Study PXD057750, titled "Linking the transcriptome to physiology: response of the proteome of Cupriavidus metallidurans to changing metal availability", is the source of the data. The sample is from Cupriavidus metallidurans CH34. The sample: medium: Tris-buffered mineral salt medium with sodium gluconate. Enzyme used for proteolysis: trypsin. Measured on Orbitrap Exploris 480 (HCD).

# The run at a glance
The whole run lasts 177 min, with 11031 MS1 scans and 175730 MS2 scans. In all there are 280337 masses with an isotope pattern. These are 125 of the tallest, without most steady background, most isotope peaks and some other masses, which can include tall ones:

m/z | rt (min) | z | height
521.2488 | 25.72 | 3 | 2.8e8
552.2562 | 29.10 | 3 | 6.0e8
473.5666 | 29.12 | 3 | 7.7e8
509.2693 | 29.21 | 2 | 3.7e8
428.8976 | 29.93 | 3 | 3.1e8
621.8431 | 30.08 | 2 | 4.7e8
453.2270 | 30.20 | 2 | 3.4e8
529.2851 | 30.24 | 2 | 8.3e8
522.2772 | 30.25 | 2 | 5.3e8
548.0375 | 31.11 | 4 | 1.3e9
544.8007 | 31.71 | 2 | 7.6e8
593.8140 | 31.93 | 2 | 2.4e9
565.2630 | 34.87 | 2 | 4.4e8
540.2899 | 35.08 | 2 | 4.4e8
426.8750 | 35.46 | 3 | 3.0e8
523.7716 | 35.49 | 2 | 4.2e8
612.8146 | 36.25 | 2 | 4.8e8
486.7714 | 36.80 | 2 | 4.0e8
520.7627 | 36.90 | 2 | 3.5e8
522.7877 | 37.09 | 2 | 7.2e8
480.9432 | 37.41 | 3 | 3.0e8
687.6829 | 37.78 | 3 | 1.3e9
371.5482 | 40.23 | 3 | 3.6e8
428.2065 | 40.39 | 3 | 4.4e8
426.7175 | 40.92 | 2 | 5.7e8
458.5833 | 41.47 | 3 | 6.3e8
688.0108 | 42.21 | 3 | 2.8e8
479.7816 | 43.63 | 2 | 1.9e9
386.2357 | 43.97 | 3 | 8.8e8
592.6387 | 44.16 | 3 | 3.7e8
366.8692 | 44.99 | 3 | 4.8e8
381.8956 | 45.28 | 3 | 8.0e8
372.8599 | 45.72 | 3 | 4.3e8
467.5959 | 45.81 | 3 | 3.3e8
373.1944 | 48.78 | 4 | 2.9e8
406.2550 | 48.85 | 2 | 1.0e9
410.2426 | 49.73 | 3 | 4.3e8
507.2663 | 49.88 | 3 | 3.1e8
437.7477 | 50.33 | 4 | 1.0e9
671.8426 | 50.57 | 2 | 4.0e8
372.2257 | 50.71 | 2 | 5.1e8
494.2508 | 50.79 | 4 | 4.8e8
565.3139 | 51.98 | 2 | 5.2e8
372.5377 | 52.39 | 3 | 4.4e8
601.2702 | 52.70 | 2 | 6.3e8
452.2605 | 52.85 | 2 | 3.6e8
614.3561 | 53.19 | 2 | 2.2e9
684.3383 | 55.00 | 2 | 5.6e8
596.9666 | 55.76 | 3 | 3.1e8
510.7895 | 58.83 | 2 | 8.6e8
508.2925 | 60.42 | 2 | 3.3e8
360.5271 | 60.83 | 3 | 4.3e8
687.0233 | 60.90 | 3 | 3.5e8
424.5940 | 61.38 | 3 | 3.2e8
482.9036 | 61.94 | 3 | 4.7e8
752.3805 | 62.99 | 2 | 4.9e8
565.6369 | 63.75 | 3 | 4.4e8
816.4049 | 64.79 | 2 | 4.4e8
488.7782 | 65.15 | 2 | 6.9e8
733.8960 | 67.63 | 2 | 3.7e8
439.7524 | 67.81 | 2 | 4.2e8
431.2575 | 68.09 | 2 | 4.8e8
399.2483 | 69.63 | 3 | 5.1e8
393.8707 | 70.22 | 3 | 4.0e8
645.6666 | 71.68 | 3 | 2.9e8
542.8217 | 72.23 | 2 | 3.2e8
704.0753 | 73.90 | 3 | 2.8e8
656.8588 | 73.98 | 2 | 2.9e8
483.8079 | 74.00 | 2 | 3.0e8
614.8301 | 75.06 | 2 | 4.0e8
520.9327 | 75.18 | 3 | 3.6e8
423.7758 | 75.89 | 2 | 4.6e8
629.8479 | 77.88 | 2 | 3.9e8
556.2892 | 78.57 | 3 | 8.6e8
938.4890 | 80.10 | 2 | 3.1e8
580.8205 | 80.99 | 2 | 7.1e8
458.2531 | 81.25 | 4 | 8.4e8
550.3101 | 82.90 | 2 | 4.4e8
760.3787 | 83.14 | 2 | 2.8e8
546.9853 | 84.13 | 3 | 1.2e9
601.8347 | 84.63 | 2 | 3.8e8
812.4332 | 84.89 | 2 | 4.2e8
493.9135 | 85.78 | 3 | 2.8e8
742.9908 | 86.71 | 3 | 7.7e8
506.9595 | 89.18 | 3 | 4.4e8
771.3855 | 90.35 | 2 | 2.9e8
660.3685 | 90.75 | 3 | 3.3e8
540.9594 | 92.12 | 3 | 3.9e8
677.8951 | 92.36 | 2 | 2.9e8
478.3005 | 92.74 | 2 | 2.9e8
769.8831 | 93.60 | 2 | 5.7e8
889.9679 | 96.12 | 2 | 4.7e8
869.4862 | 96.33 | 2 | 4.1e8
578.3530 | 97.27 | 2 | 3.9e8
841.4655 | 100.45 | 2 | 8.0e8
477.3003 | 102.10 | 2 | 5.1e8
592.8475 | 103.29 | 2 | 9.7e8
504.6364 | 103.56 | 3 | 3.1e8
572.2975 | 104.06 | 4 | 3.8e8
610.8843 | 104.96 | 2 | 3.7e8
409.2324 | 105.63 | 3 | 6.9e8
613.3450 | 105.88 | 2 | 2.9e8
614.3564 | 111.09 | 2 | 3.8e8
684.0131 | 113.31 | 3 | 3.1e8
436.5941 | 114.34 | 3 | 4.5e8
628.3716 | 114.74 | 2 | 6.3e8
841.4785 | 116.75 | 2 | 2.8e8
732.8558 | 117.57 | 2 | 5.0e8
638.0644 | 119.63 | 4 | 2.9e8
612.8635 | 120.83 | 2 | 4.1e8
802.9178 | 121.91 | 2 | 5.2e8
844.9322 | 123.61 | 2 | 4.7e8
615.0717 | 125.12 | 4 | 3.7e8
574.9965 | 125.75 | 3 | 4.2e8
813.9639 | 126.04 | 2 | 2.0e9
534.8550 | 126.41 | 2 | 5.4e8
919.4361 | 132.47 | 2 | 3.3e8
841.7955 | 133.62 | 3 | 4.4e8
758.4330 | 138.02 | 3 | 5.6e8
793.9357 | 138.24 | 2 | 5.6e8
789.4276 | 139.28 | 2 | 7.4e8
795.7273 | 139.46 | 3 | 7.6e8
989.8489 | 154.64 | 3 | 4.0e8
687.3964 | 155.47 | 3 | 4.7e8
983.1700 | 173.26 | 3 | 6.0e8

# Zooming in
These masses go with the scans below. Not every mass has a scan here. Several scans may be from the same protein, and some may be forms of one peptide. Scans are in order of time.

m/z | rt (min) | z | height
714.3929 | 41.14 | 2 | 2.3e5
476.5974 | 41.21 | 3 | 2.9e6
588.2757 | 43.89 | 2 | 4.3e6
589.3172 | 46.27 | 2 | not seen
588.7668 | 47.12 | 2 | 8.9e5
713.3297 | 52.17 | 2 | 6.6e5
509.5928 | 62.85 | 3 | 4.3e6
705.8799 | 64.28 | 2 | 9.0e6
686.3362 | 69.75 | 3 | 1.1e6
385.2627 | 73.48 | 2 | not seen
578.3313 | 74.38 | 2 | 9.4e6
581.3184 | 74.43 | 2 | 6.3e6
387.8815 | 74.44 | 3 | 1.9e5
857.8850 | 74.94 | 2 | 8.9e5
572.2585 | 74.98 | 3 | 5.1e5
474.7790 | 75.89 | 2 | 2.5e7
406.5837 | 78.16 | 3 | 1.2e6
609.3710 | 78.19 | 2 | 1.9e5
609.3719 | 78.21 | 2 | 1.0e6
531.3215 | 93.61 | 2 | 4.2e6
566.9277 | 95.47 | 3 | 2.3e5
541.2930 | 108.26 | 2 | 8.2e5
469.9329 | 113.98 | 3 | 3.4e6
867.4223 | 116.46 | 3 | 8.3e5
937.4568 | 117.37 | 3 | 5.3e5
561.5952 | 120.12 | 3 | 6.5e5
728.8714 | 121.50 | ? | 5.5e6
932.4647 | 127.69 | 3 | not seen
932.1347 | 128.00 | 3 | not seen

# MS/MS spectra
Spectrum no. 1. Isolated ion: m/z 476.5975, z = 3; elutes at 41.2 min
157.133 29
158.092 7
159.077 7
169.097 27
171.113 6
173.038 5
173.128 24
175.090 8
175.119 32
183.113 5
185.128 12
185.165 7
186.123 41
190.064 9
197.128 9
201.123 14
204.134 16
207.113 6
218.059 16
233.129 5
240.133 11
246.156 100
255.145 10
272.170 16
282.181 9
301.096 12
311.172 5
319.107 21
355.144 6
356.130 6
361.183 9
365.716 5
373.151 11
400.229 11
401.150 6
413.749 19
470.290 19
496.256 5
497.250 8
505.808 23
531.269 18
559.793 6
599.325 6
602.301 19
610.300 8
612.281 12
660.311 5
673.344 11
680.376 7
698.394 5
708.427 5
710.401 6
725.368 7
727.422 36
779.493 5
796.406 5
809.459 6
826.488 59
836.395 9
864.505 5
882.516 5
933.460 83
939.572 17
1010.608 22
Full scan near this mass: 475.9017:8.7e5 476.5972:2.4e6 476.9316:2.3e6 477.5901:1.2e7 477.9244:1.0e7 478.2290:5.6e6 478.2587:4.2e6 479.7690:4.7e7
Labelled peaks:
204.134	y2
727.422	y7
826.488	y8
413.749	y8++
939.572	y9
470.290	y9++
1010.608	y10
505.808	y10++
218.059	b2
319.107	b3
602.301	b6
186.123	y2-H2O
809.459	y8-NH3
301.096	b3-H2O
190.064	a2
311.172	internal-PNV
Proposed sequence: C(+57.02)GTVAIVGRPNVGK
Estimated confidence: 0.99
Source protein: GTPase Era (era, Q1LKN2)

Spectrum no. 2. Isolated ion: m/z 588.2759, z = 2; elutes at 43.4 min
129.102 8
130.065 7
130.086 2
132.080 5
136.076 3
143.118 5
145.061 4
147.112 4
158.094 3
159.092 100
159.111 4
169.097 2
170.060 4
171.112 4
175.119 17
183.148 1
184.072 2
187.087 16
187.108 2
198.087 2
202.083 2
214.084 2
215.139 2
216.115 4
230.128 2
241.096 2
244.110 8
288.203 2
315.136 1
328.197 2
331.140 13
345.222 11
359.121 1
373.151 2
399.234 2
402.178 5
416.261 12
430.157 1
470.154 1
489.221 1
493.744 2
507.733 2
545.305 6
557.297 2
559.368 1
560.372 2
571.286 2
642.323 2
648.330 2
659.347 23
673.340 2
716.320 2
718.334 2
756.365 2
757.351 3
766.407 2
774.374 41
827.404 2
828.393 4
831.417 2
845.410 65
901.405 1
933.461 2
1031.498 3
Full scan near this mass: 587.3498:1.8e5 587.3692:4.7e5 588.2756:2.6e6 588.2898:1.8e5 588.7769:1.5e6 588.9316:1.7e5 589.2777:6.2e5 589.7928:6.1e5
Labelled peaks:
175.119	y1
288.203	y2
345.222	y3
416.261	y4
545.305	y5
659.347	y6
774.374	y7
845.410	y8
1031.498	y9
145.061	b2
331.140	b3
402.178	b4
158.094	y1-NH3
328.197	y3-NH3
399.234	y4-NH3
642.323	y6-NH3
756.365	y7-H2O
757.351	y7-NH3
827.404	y8-H2O
507.733	y9-NH3++
143.118	internal-GL-CO
171.112	internal-GL
216.115	internal-GW-CO
244.110	internal-GW
359.121	internal-DNE
373.151	internal-WAD
430.157	internal-ADNE
159.092	W immonium
Proposed sequence: SGWADNEAGLR
Estimated confidence: 0.99
Source protein: GTPase Era (era, Q1LKN2)

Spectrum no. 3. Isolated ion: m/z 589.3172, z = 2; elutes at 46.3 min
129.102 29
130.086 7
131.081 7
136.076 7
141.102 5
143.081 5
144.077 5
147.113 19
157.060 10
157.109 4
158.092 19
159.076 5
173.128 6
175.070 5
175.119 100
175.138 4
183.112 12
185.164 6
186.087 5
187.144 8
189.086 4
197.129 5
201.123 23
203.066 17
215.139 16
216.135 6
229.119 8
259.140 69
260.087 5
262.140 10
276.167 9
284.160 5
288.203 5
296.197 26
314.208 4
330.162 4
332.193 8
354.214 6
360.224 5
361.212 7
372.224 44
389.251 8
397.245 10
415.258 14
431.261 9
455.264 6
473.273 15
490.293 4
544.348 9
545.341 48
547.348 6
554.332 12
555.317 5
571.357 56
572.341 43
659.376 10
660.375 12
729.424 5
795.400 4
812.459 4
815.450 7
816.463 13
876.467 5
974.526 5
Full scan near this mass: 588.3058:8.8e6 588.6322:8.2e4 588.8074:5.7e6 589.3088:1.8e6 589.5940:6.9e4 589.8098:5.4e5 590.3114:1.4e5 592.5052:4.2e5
Labelled peaks:
147.113	y1
332.193	y3
431.261	y4
544.348	y5
729.424	y7
876.467	y8
189.086	b2
129.102	y1-H2O
130.086	y1-NH3
812.459	y8-CH4SO
284.160	b3-H2O
Proposed sequence: STLM(+15.99)NALVGQK
Estimated confidence: 0.90
Source protein: GTPase Era (era, Q1LKN2)

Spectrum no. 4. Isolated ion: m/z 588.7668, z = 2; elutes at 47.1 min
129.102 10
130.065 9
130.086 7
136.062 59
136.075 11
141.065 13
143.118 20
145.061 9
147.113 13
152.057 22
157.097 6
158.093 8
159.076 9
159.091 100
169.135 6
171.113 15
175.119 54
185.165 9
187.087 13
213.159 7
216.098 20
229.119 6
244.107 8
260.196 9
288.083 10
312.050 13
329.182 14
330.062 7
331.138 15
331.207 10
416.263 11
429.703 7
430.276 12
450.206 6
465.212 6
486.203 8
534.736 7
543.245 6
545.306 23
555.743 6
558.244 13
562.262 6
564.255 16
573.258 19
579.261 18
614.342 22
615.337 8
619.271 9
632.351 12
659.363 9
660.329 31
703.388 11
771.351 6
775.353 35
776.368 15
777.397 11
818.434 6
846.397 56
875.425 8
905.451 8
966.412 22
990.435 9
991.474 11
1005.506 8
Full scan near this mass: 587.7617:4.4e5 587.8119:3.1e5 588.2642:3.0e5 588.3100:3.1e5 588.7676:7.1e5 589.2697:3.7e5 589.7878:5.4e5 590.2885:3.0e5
Compared with scan 2, this peptide measures about 0.98 Da heavier. The peaks in common include that scan's b2, b3, y1, y4 and y5. Shifted by that mass: scan 2's y6 to 660.329, y7 to 775.353, y8 to 846.397.
Labelled peaks:
175.119	y1
416.263	y4
545.306	y5
660.329	y6
775.353	y7
846.397	y8
145.061	b2
331.138	b3
158.093	y1-NH3
159.091	W immonium
Proposed sequence: SGWADN(+0.98)EAGLR
Estimated confidence: 0.99
Source protein: GTPase Era (era, Q1LKN2)

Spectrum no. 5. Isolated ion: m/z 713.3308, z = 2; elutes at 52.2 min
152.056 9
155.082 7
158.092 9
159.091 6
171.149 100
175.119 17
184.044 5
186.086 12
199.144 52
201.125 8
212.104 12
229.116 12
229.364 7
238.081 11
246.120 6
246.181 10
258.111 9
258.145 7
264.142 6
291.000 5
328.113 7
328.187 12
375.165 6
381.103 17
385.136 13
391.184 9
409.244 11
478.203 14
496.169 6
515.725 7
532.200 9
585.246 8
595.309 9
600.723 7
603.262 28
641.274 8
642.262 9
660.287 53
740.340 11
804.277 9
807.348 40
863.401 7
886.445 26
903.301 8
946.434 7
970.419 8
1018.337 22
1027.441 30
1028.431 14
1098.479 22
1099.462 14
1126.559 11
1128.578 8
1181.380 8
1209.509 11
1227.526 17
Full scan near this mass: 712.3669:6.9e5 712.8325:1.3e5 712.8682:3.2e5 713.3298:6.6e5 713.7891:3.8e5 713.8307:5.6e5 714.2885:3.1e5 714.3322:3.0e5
Labelled peaks:
391.184	y3
603.262	y5
660.287	y6
807.348	y7
970.419	y8
1027.441	y9
1098.479	y10
1227.526	y11
199.144	b2
328.187	b3
258.145	y2-H2O
585.246	y5-H2O
1209.509	y11-H2O
171.149	a2
155.082	internal-GP
258.111	internal-EAG
328.113	internal-PDD
385.136	internal-GPDD
Proposed sequence: VVEAGYFGPDDEK
Estimated confidence: 0.99
Source protein: GTPase Era (era, Q1LKN2)

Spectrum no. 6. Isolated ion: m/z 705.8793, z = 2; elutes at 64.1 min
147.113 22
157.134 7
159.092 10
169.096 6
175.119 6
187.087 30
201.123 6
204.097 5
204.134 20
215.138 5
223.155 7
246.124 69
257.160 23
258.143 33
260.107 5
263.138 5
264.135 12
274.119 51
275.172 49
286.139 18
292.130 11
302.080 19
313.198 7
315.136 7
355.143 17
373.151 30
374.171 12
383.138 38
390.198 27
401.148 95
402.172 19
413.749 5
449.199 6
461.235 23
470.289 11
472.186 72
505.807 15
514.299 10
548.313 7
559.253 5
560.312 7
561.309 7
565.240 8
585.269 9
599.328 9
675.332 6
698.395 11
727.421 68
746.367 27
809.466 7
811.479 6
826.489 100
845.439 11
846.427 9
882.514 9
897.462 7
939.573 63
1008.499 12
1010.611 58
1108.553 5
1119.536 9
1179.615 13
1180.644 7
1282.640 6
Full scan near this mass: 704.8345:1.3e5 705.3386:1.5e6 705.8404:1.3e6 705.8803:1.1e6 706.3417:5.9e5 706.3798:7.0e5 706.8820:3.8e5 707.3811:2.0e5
Relative to scan 1, the neutral mass is about 17.03 Da lighter. Shared peaks include that scan's y2, y7, y8, y8++, y9, y9++, y10 and y10++. Shifted by that mass: scan 1's b3 to 302.080, b6 to 585.269.
Labelled peaks:
147.113	y1
204.134	y2
514.299	y5
727.421	y7
826.489	y8
413.749	y8++
939.573	y9
470.289	y9++
1010.611	y10
505.807	y10++
302.080	b3
401.148	b4
472.186	b5
585.269	b6
897.462	b9
1108.553	b11
809.466	y8-NH3
383.138	b4-H2O
373.151	a4
201.123	internal-TV
258.143	internal-GTV
313.198	internal-VGR
Proposed sequence: C(+39.99)GTVAIVGRPNVGK
Estimated confidence: 0.70
Source protein: GTPase Era (era, Q1LKN2), if the peptide is right

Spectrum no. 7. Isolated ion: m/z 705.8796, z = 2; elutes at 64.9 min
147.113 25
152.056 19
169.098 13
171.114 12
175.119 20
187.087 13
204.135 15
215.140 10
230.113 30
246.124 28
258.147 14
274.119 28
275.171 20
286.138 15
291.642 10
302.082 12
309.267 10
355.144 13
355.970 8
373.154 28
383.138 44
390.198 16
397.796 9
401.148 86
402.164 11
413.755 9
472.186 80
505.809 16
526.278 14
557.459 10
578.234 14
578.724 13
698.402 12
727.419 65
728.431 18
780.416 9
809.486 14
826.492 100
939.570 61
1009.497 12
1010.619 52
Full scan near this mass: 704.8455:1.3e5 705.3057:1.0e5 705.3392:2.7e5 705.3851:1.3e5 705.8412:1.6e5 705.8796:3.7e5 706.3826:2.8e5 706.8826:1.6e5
Against scan 1, the neutral mass is about 17.03 Da lighter. Recurring here: scan 1's y2, y7, y8, y8++, y9, y10 and y10++. Shifted by that mass: scan 1's b3 to 302.082.
Labelled peaks:
147.113	y1
204.135	y2
727.419	y7
826.492	y8
413.755	y8++
939.570	y9
1010.619	y10
505.809	y10++
302.082	b3
401.148	b4
472.186	b5
383.138	b4-H2O
373.154	a4
171.114	internal-VA
258.147	internal-GTV
Proposed sequence: C(+39.99)GTVAIVGRPNVGK
Estimated confidence: 0.70
Source protein: GTPase Era (era, Q1LKN2), if the peptide is right

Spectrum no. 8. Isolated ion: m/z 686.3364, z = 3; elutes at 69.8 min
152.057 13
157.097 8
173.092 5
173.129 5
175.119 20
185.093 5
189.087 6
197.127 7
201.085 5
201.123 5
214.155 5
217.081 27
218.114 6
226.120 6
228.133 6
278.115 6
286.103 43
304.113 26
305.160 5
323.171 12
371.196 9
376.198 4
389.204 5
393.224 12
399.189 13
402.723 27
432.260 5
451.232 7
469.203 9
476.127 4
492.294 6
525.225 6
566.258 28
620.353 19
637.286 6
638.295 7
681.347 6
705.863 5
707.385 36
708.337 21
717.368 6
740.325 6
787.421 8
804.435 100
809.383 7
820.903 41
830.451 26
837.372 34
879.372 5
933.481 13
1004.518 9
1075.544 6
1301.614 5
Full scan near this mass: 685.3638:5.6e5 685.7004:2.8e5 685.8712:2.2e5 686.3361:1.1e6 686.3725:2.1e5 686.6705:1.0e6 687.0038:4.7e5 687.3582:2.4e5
Labelled peaks:
175.119	y1
393.224	y3
492.294	y4
620.353	y6
707.385	y7
804.435	y8
402.723	y8++
933.481	y9
1004.518	y10
1075.544	y11
820.903	y16++
217.081	b2
304.113	b3
305.160	y2-NH3
376.198	y3-NH3
787.421	y8-NH3
1301.614	y13-NH3
286.103	b3-H2O
399.189	b4-H2O
189.087	a2
157.097	internal-PS-CO
173.092	internal-AE-CO
173.129	internal-SL-CO
185.093	internal-PS
201.085	internal-AE
201.123	internal-SL
226.120	internal-PQ
228.133	internal-GAV
323.171	internal-PPQ
451.232	internal-PPQQ
469.203	internal-PQQD
566.258	internal-PPQQD
Proposed sequence: TDSLPPQQDAAEPSGAVAFR
Estimated confidence: 0.99
Source protein: GTPase Era (era, Q1LKN2)

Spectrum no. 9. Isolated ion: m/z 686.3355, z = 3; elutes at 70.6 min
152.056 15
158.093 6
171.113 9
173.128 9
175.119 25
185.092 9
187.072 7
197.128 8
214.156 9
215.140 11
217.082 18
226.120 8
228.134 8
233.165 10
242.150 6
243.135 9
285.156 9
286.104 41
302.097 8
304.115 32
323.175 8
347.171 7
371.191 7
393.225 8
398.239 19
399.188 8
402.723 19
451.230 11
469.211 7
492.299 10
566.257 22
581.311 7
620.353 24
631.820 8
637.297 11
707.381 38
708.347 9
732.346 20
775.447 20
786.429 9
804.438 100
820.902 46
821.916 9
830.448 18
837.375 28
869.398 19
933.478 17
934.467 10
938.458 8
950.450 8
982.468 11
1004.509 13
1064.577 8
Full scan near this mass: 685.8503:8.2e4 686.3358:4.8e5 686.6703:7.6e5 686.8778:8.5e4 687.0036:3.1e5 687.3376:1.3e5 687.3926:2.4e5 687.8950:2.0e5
The same precursor as scan 8. Shared peaks include scan 8's y4, y6, y7, y8, y8++, y9, y10 and y16++.
Labelled peaks:
175.119	y1
393.225	y3
492.299	y4
620.353	y6
707.381	y7
804.438	y8
402.723	y8++
933.478	y9
1004.509	y10
820.902	y16++
217.082	b2
304.115	b3
158.093	y1-NH3
786.429	y8-H2O
286.104	b3-H2O
399.188	b4-H2O
171.113	internal-AV
185.092	internal-PS
187.072	internal-DA
226.120	internal-PQ
228.134	internal-GAV
242.150	internal-AVA
451.230	internal-PPQQ
566.257	internal-PPQQD
637.297	internal-PPQQDA
Proposed sequence: TDSLPPQQDAAEPSGAVAFR
Estimated confidence: 0.99
Source protein: GTPase Era (era, Q1LKN2)

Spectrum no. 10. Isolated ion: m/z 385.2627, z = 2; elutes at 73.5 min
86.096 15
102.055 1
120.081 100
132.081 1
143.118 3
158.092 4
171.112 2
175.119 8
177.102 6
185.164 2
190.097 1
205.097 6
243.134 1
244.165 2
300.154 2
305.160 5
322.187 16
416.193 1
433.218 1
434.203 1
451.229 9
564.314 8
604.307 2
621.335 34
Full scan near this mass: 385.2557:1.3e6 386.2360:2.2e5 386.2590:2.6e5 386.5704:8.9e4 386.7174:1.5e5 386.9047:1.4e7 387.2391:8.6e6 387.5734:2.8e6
Labelled peaks:
244.165	y2
185.164	a2
86.096	L/I immonium
Proposed sequence: VLSLLPK
Estimated confidence: 0.60
Source protein: GTPase Era (era, Q1LKN2), if the peptide is right

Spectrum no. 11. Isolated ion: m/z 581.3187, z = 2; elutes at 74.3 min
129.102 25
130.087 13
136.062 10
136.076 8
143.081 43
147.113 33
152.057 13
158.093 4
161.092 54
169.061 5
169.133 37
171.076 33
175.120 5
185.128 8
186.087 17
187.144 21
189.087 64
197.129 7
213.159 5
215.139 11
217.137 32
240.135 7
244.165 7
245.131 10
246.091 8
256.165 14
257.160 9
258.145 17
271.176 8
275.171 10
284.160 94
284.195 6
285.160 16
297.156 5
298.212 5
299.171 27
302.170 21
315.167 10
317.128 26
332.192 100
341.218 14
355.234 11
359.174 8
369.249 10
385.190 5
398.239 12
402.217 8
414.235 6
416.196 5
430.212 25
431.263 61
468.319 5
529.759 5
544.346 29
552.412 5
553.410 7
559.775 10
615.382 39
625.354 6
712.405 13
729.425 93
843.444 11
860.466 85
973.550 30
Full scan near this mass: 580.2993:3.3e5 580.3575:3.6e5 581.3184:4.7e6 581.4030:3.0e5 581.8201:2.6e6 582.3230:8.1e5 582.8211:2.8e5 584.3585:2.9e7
Compared with scan 3, the neutral mass is about 16.00 Da lighter. Recurring here: that scan's b2, y1, y3, y4, y5 and y7. Shifted by that mass: that scan's y8 to 860.466.
Labelled peaks:
147.113	y1
275.171	y2
332.192	y3
431.263	y4
544.346	y5
615.382	y6
729.425	y7
860.466	y8
973.550	y9
189.087	b2
302.170	b3
129.102	y1-H2O
130.087	y1-NH3
257.160	y2-H2O
258.145	y2-NH3
315.167	y3-NH3
414.235	y4-NH3
712.405	y7-NH3
843.444	y8-NH3
171.076	b2-H2O
284.160	b3-H2O
161.092	a2
158.093	internal-NA-CO
185.128	internal-AL
186.087	internal-NA
187.144	internal-TL-CO
197.129	internal-TL-H2O
213.159	internal-LV
215.139	internal-TL
217.137	internal-LM-CO
245.131	internal-LM
246.091	internal-MN
284.195	internal-ALV
299.171	internal-NAL
317.128	internal-MNA
341.218	internal-ALVG
359.174	internal-LMN
398.239	internal-NALV
430.212	internal-LMNA
Proposed sequence: STLMNALVGQK
Estimated confidence: 0.99
Source protein: GTPase Era (era, Q1LKN2)

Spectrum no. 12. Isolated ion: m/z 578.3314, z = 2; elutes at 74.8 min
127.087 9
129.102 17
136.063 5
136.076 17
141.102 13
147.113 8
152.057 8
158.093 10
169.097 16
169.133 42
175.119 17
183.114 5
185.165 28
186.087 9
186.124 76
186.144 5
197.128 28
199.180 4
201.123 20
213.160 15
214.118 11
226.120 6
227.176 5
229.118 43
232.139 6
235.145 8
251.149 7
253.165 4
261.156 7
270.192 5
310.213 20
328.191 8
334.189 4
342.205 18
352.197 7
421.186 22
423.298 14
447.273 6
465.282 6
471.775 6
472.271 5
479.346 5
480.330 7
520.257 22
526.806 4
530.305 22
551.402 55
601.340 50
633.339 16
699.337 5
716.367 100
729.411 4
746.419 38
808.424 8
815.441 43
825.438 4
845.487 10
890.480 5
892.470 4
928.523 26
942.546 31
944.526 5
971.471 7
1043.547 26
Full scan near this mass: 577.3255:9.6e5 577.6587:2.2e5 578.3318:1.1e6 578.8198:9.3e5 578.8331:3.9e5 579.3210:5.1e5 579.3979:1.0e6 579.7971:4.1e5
Labelled peaks:
147.113	y1
261.156	y2
421.186	y3
520.257	y4
633.339	y5
746.419	y6
845.487	y7
942.546	y8
471.775	y8++
214.118	b2
129.102	y1-H2O
186.124	a2
310.213	internal-PVL
423.298	internal-PVLL
Proposed sequence: NVPVLLVC(+57.02)NK
Estimated confidence: 0.99
Source protein: GTPase Era (era, Q1LKN2)
Likely co-fragmented peptide: IDLVDAGQLGR, 2+, precursor 578.82. Ions: y1 175.119, b2 229.118, y2 232.139, b3 342.205, y5 530.305, y6 601.340, y7 716.367, y8 815.441, y9 928.523, y10 1043.547

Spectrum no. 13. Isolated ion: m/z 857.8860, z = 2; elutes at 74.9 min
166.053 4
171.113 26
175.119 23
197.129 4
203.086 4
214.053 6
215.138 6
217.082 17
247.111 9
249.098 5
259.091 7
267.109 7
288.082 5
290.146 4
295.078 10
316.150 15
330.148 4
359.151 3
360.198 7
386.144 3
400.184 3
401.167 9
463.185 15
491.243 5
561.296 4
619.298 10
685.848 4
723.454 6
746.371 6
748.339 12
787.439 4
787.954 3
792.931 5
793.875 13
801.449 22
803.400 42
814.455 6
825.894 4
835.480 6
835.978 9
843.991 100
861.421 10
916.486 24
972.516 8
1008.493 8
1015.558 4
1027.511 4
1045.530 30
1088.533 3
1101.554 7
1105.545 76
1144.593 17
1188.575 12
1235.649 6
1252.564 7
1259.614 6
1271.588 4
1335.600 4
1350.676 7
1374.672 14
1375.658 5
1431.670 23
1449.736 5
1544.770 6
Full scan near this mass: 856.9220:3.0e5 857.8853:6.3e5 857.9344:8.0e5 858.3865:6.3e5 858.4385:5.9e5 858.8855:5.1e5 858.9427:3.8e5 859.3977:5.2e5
Labelled peaks:
175.119	y1
360.198	y3
491.243	y4
619.298	y5
748.339	y6
861.421	y7
1008.493	y8
1105.545	y9
217.082	b2
316.150	b3
463.185	b4
1188.575	y10-CH4SO
Proposed sequence: SEVM(+15.99)M(+15.99)PFLEQMGQR
Estimated confidence: 0.99
Source protein: GTPase Era (era, Q1LKN2)

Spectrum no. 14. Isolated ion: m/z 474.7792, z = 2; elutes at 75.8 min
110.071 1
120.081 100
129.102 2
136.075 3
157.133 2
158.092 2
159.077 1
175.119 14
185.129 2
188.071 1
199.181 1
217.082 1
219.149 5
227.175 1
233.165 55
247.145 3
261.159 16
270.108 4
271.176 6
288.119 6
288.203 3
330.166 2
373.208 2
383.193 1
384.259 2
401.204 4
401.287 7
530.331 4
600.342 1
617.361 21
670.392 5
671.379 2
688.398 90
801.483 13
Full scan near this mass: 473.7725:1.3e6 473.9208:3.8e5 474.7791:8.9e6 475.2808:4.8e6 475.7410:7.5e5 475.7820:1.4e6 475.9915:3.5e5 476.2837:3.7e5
Labelled peaks:
175.119	y1
288.203	y2
401.287	y3
530.331	y4
617.361	y5
688.398	y6
801.483	y7
261.159	b2
158.092	y1-NH3
271.176	y2-NH3
384.259	y3-NH3
670.392	y6-H2O
233.165	a2
157.133	internal-LA-CO
159.077	internal-AS
185.129	internal-LA
199.181	internal-II-CO
217.082	internal-SE
227.175	internal-II
270.108	internal-ASE-H2O
288.119	internal-ASE
330.166	internal-SEI
401.204	internal-LASE
120.081	F immonium
Proposed sequence: FLASEIIR
Estimated confidence: 0.99
Source protein: GTPase Era (era, Q1LKN2)

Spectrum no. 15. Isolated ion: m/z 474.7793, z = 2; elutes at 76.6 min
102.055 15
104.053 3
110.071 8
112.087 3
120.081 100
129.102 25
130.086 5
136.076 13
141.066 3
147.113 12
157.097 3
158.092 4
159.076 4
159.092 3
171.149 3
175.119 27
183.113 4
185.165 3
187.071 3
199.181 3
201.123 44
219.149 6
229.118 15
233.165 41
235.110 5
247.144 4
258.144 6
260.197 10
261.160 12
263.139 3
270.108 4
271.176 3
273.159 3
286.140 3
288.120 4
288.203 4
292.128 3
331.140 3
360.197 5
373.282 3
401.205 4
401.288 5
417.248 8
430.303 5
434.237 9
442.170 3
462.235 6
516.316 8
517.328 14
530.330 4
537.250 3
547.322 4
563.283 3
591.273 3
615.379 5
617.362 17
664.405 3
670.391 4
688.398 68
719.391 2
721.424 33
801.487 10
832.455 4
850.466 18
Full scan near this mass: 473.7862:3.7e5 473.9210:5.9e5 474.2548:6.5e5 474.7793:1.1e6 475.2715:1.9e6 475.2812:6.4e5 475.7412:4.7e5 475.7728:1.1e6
Same precursor as scan 14. The peaks in common include that scan's b2, y1, y2, y3, y4, y5, y6 and y7.
Labelled peaks:
175.119	y1
288.203	y2
401.288	y3
530.330	y4
617.362	y5
688.398	y6
801.487	y7
261.160	b2
158.092	y1-NH3
271.176	y2-NH3
670.391	y6-H2O
233.165	a2
141.066	internal-AS-H2O
159.076	internal-AS
270.108	internal-ASE-H2O
288.120	internal-ASE
401.205	internal-LASE
102.055	E immonium
112.087	R-NH3 immonium
120.081	F immonium
Proposed sequence: FLASEIIR
Estimated confidence: 0.99
Source protein: GTPase Era (era, Q1LKN2)
Likely co-fragmented peptide: VEGFSGLLK, 2+, precursor 475.27. Ions: y1 147.113, b2 229.118, y2 260.197, b3 286.140, y3 373.282, y4 430.303, y6 664.405, y7 721.424, y8 850.466

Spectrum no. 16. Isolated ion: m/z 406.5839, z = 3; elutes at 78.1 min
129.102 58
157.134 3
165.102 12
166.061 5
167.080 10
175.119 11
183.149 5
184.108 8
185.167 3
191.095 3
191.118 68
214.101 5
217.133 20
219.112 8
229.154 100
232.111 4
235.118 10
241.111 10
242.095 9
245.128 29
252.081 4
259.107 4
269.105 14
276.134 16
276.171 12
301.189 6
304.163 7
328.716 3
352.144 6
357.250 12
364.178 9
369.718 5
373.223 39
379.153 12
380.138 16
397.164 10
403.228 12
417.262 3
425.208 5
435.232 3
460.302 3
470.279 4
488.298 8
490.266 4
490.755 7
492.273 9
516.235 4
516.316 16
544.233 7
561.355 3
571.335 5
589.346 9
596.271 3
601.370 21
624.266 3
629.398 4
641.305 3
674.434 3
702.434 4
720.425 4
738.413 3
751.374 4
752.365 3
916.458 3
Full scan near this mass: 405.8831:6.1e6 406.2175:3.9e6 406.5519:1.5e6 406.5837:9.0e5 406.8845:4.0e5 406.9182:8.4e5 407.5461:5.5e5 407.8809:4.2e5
Labelled peaks:
175.119	y1
304.163	y2
403.228	y3
516.316	y4
629.398	y5
417.262	b3
488.298	b4
589.346	b5
702.434	b6
571.335	b5-H2O
460.302	a4
561.355	a5
674.434	a6
Proposed sequence: RIFATILVER
Estimated confidence: 0.90
Source protein: GTPase Era (era, Q1LKN2)

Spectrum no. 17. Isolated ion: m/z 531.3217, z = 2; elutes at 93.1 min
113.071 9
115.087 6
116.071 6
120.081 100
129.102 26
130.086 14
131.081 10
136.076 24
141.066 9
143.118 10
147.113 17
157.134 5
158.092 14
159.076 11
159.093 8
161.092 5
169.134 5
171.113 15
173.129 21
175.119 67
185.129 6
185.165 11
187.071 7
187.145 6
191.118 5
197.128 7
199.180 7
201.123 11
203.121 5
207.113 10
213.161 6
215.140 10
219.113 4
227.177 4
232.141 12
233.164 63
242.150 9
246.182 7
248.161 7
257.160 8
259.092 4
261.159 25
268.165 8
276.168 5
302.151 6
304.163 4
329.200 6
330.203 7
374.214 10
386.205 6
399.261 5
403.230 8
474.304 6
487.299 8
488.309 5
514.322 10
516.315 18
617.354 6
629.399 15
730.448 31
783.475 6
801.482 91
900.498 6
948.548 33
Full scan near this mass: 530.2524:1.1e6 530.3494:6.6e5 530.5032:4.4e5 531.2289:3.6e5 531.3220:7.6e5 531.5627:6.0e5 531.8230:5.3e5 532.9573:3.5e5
Compared with scan 16, this peptide measures about 156.10 Da lighter. Shared peaks include that scan's y1, y2, y3, y4 and y5. Shifted by that mass: scan 16's b3 to 261.159 (b2 here).
Labelled peaks:
175.119	y1
304.163	y2
403.230	y3
516.315	y4
629.399	y5
730.448	y6
801.482	y7
948.548	y8
261.159	b2
158.092	y1-NH3
386.205	y3-NH3
783.475	y7-H2O
233.164	a2
185.165	internal-LV-CO
187.145	internal-TI-CO
191.118	internal-FA-CO
197.128	internal-TI-H2O
199.180	internal-IL-CO
213.161	internal-LV
215.140	internal-TI
219.113	internal-FA
227.177	internal-IL
399.261	internal-ATIL
120.081	F immonium
Proposed sequence: IFATILVER
Estimated confidence: 0.99
Source protein: GTPase Era (era, Q1LKN2)

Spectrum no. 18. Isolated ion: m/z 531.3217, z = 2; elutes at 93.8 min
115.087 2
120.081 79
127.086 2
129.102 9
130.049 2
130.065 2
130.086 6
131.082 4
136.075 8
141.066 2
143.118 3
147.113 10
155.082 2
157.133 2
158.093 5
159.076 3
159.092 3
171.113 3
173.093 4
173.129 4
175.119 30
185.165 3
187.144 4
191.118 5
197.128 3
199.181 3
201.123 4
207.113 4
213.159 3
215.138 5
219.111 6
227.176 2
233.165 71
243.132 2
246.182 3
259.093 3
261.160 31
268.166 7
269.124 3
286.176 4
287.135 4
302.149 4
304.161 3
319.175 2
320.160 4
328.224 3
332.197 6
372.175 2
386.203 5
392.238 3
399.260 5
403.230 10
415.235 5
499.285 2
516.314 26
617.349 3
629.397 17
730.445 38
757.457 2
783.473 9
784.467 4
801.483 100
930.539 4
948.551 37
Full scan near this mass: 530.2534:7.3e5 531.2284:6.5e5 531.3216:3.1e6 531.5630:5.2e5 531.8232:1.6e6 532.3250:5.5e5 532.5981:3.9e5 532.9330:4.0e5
Same precursor as scan 17. Recurring here: scan 17's y1, y2, y3, y4, y5, y6, y7 and y8.
Labelled peaks:
175.119	y1
304.161	y2
403.230	y3
516.314	y4
629.397	y5
730.445	y6
801.483	y7
948.551	y8
261.160	b2
332.197	b3
158.093	y1-NH3
287.135	y2-NH3
386.203	y3-NH3
499.285	y4-NH3
783.473	y7-H2O
392.238	y7-H2O++
930.539	y8-H2O
415.235	b4-H2O
233.165	a2
155.082	internal-AT-H2O
173.093	internal-AT
185.165	internal-LV-CO
187.144	internal-TI-CO
191.118	internal-FA-CO
197.128	internal-TI-H2O
199.181	internal-IL-CO
213.159	internal-LV
215.138	internal-TI
219.111	internal-FA
227.176	internal-IL
268.166	internal-ATI-H2O
286.176	internal-ATI
302.149	internal-FAT-H2O
320.160	internal-FAT
328.224	internal-TIL
399.260	internal-ATIL
120.081	F immonium
Proposed sequence: IFATILVER
Estimated confidence: 0.99
Source protein: GTPase Era (era, Q1LKN2)

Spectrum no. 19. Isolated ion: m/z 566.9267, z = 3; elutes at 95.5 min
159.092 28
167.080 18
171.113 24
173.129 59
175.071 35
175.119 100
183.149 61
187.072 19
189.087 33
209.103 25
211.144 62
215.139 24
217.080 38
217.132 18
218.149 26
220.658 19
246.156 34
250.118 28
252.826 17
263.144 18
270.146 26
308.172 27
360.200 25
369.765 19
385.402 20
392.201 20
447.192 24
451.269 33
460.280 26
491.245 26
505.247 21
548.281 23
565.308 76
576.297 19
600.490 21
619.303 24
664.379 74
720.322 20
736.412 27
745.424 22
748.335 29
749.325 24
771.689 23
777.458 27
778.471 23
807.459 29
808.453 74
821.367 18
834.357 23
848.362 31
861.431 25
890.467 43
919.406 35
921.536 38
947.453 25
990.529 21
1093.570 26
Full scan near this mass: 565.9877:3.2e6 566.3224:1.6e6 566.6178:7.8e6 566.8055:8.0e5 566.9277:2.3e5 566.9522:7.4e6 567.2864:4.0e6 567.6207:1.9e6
Relative to scan 13, the neutral mass is about 16.00 Da lighter. The peaks in common include that scan's b2, y1, y3, y4, y5, y6 and y7. Moved by the same mass: that scan's b4 to 447.192.
Labelled peaks:
175.119	y1
360.200	y3
491.245	y4
619.303	y5
748.335	y6
861.431	y7
217.080	b2
447.192	b4
189.087	a2
Proposed sequence: SEVMM(+15.99)PFLEQMGQR
Estimated confidence: 0.90
Close rivals: SEVM(+15.99)MPFLEQMGQR - 0.10
Source protein: GTPase Era (era, Q1LKN2)

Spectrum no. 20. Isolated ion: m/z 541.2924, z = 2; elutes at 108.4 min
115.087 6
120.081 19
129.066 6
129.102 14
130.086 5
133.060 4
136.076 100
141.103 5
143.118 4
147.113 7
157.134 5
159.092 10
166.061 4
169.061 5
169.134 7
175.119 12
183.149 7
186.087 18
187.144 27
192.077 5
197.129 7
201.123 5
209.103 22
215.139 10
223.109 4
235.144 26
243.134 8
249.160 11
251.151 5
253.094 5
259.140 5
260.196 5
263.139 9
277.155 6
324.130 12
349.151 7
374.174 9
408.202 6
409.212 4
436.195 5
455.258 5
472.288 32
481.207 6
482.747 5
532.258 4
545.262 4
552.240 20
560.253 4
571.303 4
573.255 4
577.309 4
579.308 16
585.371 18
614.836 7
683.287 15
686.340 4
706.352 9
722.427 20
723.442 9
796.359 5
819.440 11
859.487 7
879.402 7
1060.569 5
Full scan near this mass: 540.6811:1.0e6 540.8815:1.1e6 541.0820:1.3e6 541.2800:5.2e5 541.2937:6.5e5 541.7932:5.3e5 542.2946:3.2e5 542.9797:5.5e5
Labelled peaks:
147.113	y1
260.196	y2
577.309	y4
706.352	y5
819.440	y6
263.139	b2
129.102	y1-H2O
130.086	y1-NH3
482.747	y7-H2O++
235.144	a2
374.174	internal-LEM
560.253	internal-LEMW
136.076	Y immonium
159.092	W immonium
Proposed sequence: VYLEMWIK
Estimated confidence: 0.99
Source protein: GTPase Era (era, Q1LKN2)

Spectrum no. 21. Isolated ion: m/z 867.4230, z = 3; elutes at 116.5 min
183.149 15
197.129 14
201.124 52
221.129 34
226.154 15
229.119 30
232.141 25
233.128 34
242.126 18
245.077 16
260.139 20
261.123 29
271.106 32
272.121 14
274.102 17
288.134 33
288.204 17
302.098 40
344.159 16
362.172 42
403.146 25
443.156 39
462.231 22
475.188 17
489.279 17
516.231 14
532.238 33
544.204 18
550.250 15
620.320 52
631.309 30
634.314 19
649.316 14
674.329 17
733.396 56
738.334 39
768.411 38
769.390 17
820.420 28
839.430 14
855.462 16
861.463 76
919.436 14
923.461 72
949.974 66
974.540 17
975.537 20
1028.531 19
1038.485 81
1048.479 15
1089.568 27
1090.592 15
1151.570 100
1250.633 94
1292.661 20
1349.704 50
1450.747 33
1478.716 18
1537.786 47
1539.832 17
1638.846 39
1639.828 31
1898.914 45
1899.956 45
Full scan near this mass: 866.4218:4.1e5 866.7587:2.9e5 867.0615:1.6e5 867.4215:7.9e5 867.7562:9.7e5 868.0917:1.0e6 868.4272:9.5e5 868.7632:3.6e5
Labelled peaks:
232.141	y2
462.231	y4
738.334	y6
923.461	y7
1038.485	y8
1151.570	y9
1250.633	y10
1349.704	y11
1450.747	y12
1537.786	y13
769.390	y13++
1638.846	y14
949.974	y16++
288.134	b2
344.159	y3-NH3
260.139	a2
274.102	internal-TGD
302.098	internal-GDE
362.172	internal-PYT
403.146	internal-TGDE
550.250	internal-PYTST
649.316	internal-PYTSTV
Proposed sequence: WTGDELPYTSTVVIDK(+57.02)FETEGR
Estimated confidence: 0.75
Source protein: GTPase Era (era, Q1LKN2), if the peptide is right

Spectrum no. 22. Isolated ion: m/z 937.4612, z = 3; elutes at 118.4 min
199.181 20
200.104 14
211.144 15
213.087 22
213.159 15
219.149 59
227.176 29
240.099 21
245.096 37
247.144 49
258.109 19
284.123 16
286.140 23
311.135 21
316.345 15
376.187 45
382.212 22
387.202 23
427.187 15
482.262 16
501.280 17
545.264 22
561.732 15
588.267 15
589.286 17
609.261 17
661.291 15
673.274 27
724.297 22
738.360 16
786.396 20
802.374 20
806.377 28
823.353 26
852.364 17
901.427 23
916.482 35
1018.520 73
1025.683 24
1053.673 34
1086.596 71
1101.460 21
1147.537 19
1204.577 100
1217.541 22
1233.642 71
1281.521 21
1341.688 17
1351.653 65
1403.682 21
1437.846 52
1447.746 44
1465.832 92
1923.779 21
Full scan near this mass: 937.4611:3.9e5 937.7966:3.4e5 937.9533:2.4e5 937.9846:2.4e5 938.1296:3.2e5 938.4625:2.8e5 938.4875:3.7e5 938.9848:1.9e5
Labelled peaks:
609.261	y5
724.297	y6
823.353	y7
1101.460	y9
673.274	y11++
227.176	b2
1053.673	b9
1465.832	b13
545.264	y5-CH4SO
199.181	a2
1025.683	a9
1437.846	a13
Proposed sequence: LLAIIRPYLPEGEPM(+15.99)YDVDAM(+15.99)TDR
Estimated confidence: 0.90
Source protein: GTPase Era (era, Q1LKN2)

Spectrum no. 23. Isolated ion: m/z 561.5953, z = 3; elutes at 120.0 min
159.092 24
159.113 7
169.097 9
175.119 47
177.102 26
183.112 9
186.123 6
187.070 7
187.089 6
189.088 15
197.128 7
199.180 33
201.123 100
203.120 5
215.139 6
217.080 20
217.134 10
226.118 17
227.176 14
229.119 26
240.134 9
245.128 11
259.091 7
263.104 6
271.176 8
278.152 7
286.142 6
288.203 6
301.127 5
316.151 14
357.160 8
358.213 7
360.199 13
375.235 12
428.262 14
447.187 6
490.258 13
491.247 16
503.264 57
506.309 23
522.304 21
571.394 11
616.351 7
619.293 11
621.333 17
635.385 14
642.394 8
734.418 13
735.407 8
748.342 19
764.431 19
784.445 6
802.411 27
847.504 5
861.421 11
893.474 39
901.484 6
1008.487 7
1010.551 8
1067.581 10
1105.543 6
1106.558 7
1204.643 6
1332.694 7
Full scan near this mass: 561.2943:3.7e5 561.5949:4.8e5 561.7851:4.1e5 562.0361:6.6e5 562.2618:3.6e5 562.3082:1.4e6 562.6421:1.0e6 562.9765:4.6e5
Relative to scan 19, the neutral mass is about 15.99 Da lighter. Recurring here: scan 19's b2, b4, y1, y3, y4, y5, y6 and y7.
Labelled peaks:
175.119	y1
360.199	y3
491.247	y4
619.293	y5
748.342	y6
861.421	y7
1008.487	y8
1105.543	y9
217.080	b2
316.151	b3
447.187	b4
189.088	a2
Proposed sequence: SEVMMPFLEQMGQR
Estimated confidence: 0.99
Source protein: GTPase Era (era, Q1LKN2)
Likely co-fragmented peptide: AGFDGVEVHGAHGYLLDAFLR, 4+, precursor 561.79. Ions: y2 288.203, y4 506.309, y5 621.333, y6 734.418, y7 847.504, y9 1067.581, y10 1204.643, y12 1332.694

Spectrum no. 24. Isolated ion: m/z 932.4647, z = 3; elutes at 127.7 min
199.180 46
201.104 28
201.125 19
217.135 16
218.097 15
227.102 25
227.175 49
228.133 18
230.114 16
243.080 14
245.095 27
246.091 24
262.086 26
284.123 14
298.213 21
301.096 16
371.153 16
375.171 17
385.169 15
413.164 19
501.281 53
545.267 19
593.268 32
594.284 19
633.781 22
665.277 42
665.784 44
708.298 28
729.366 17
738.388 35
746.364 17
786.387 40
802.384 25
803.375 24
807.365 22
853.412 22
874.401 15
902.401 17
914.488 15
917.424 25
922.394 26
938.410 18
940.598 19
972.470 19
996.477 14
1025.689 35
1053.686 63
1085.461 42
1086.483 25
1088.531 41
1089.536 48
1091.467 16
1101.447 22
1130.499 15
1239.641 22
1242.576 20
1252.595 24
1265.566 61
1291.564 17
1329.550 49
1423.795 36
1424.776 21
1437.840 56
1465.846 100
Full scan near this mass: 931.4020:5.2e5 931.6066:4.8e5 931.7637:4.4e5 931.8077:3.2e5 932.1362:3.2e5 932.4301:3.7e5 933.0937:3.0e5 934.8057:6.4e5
Labelled peaks:
593.268	y5
708.298	y6
807.365	y7
922.394	y8
1085.461	y9
1329.550	y11
665.277	y11++
227.175	b2
298.213	b3
940.598	b8
1053.686	b9
1465.846	b13
199.180	a2
1025.689	a9
1437.840	a13
284.123	internal-PEG
413.164	internal-PEGE
665.784	y11++ iso1
Proposed sequence: LLAIIRPYLPEGEPM(+15.99)YDVDAMTDR via the M+1 peak
Estimated confidence: 0.85
Source protein: GTPase Era (era, Q1LKN2)

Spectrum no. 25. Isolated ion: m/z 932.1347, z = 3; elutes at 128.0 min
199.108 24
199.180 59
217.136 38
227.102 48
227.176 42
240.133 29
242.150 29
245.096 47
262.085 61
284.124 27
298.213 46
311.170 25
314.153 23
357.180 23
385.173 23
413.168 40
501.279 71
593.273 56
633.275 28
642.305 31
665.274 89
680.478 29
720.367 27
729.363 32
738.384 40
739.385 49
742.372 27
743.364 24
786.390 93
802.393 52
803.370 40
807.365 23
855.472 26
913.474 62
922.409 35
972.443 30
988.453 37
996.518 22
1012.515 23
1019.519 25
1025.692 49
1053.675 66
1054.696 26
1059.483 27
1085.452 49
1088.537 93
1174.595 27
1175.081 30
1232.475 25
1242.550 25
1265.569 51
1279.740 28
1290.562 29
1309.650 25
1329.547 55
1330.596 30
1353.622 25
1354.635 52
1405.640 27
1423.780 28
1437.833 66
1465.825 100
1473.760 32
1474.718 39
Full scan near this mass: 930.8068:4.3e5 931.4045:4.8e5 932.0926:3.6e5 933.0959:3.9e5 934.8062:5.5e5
Against scan 22, this peptide measures about 15.98 Da lighter. Shared peaks include scan 22's b2, b9 and b13. Shifted by that mass, divided by the ion's charge: that scan's y5 to 593.273, y7 to 807.365, y11++ to 665.274.
Labelled peaks:
593.273	y5
807.365	y7
922.409	y8
1085.452	y9
1232.475	y10
1329.547	y11
665.274	y11++
227.176	b2
298.213	b3
680.478	b6
1053.675	b9
1465.825	b13
855.472	b15++
633.275	y11-CH4SO++
199.180	a2
1025.692	a9
284.124	internal-PEG
413.168	internal-PEGE
Proposed sequence: LLAIIRPYLPEGEPM(+15.99)YDVDAMTDR
Estimated confidence: 0.90
Source protein: GTPase Era (era, Q1LKN2)

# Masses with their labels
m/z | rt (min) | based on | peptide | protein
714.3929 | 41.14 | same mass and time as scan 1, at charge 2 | C(+57.02)GTVAIVGRPNVGK | era
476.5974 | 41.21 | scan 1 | C(+57.02)GTVAIVGRPNVGK | era
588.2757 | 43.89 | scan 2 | SGWADNEAGLR | era
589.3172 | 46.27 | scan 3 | STLM(+15.99)NALVGQK | era
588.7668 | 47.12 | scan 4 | SGWADN(+0.98)EAGLR | era
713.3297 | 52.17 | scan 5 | VVEAGYFGPDDEK | era
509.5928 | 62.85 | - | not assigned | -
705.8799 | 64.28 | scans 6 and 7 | C(+39.99)GTVAIVGRPNVGK (uncertain) | era, if the peptide is right
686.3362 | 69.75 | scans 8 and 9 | TDSLPPQQDAAEPSGAVAFR | era
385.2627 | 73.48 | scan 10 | VLSLLPK (uncertain) | era, if the peptide is right
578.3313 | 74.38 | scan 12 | NVPVLLVC(+57.02)NK | era
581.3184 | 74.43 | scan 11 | STLMNALVGQK | era
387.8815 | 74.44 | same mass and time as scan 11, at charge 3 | STLMNALVGQK | era
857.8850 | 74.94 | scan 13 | SEVM(+15.99)M(+15.99)PFLEQMGQR | era
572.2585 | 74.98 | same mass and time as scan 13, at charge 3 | SEVM(+15.99)M(+15.99)PFLEQMGQR | era
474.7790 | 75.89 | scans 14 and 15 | FLASEIIR | era
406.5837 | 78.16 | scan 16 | RIFATILVER | era
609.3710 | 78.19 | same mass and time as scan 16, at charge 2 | RIFATILVER | era
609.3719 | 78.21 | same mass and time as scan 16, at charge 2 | RIFATILVER | era
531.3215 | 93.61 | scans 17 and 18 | IFATILVER | era
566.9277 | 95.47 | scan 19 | SEVMM(+15.99)PFLEQMGQR (site uncertain) | era
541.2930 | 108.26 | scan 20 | VYLEMWIK | era
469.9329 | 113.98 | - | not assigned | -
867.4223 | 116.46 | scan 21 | WTGDELPYTSTVVIDK(+57.02)FETEGR (uncertain) | era, if the peptide is right
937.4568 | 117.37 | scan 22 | LLAIIRPYLPEGEPM(+15.99)YDVDAM(+15.99)TDR | era
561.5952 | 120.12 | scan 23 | SEVMMPFLEQMGQR | era
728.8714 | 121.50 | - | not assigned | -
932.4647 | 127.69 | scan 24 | LLAIIRPYLPEGEPM(+15.99)YDVDAMTDR via the M+1 peak | era
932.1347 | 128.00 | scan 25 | LLAIIRPYLPEGEPM(+15.99)YDVDAMTDR | era

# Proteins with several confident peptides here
- Scans 1, 2, 3, 4, 5, 8, 9, 11, 12, 13, 14, 15, 16, 17, 18, 19, 20, 22, 23, 24 and 25: 12 peptides of GTPase Era (era, Q1LKN2). These scans cover residues 2-46, 109-121, 129-138, 147-160, 180-203, 207-214, 244-253, 287-294 and 297-307 of its 312 residues. Scans 6, 7, 10 and 21 may belong here too.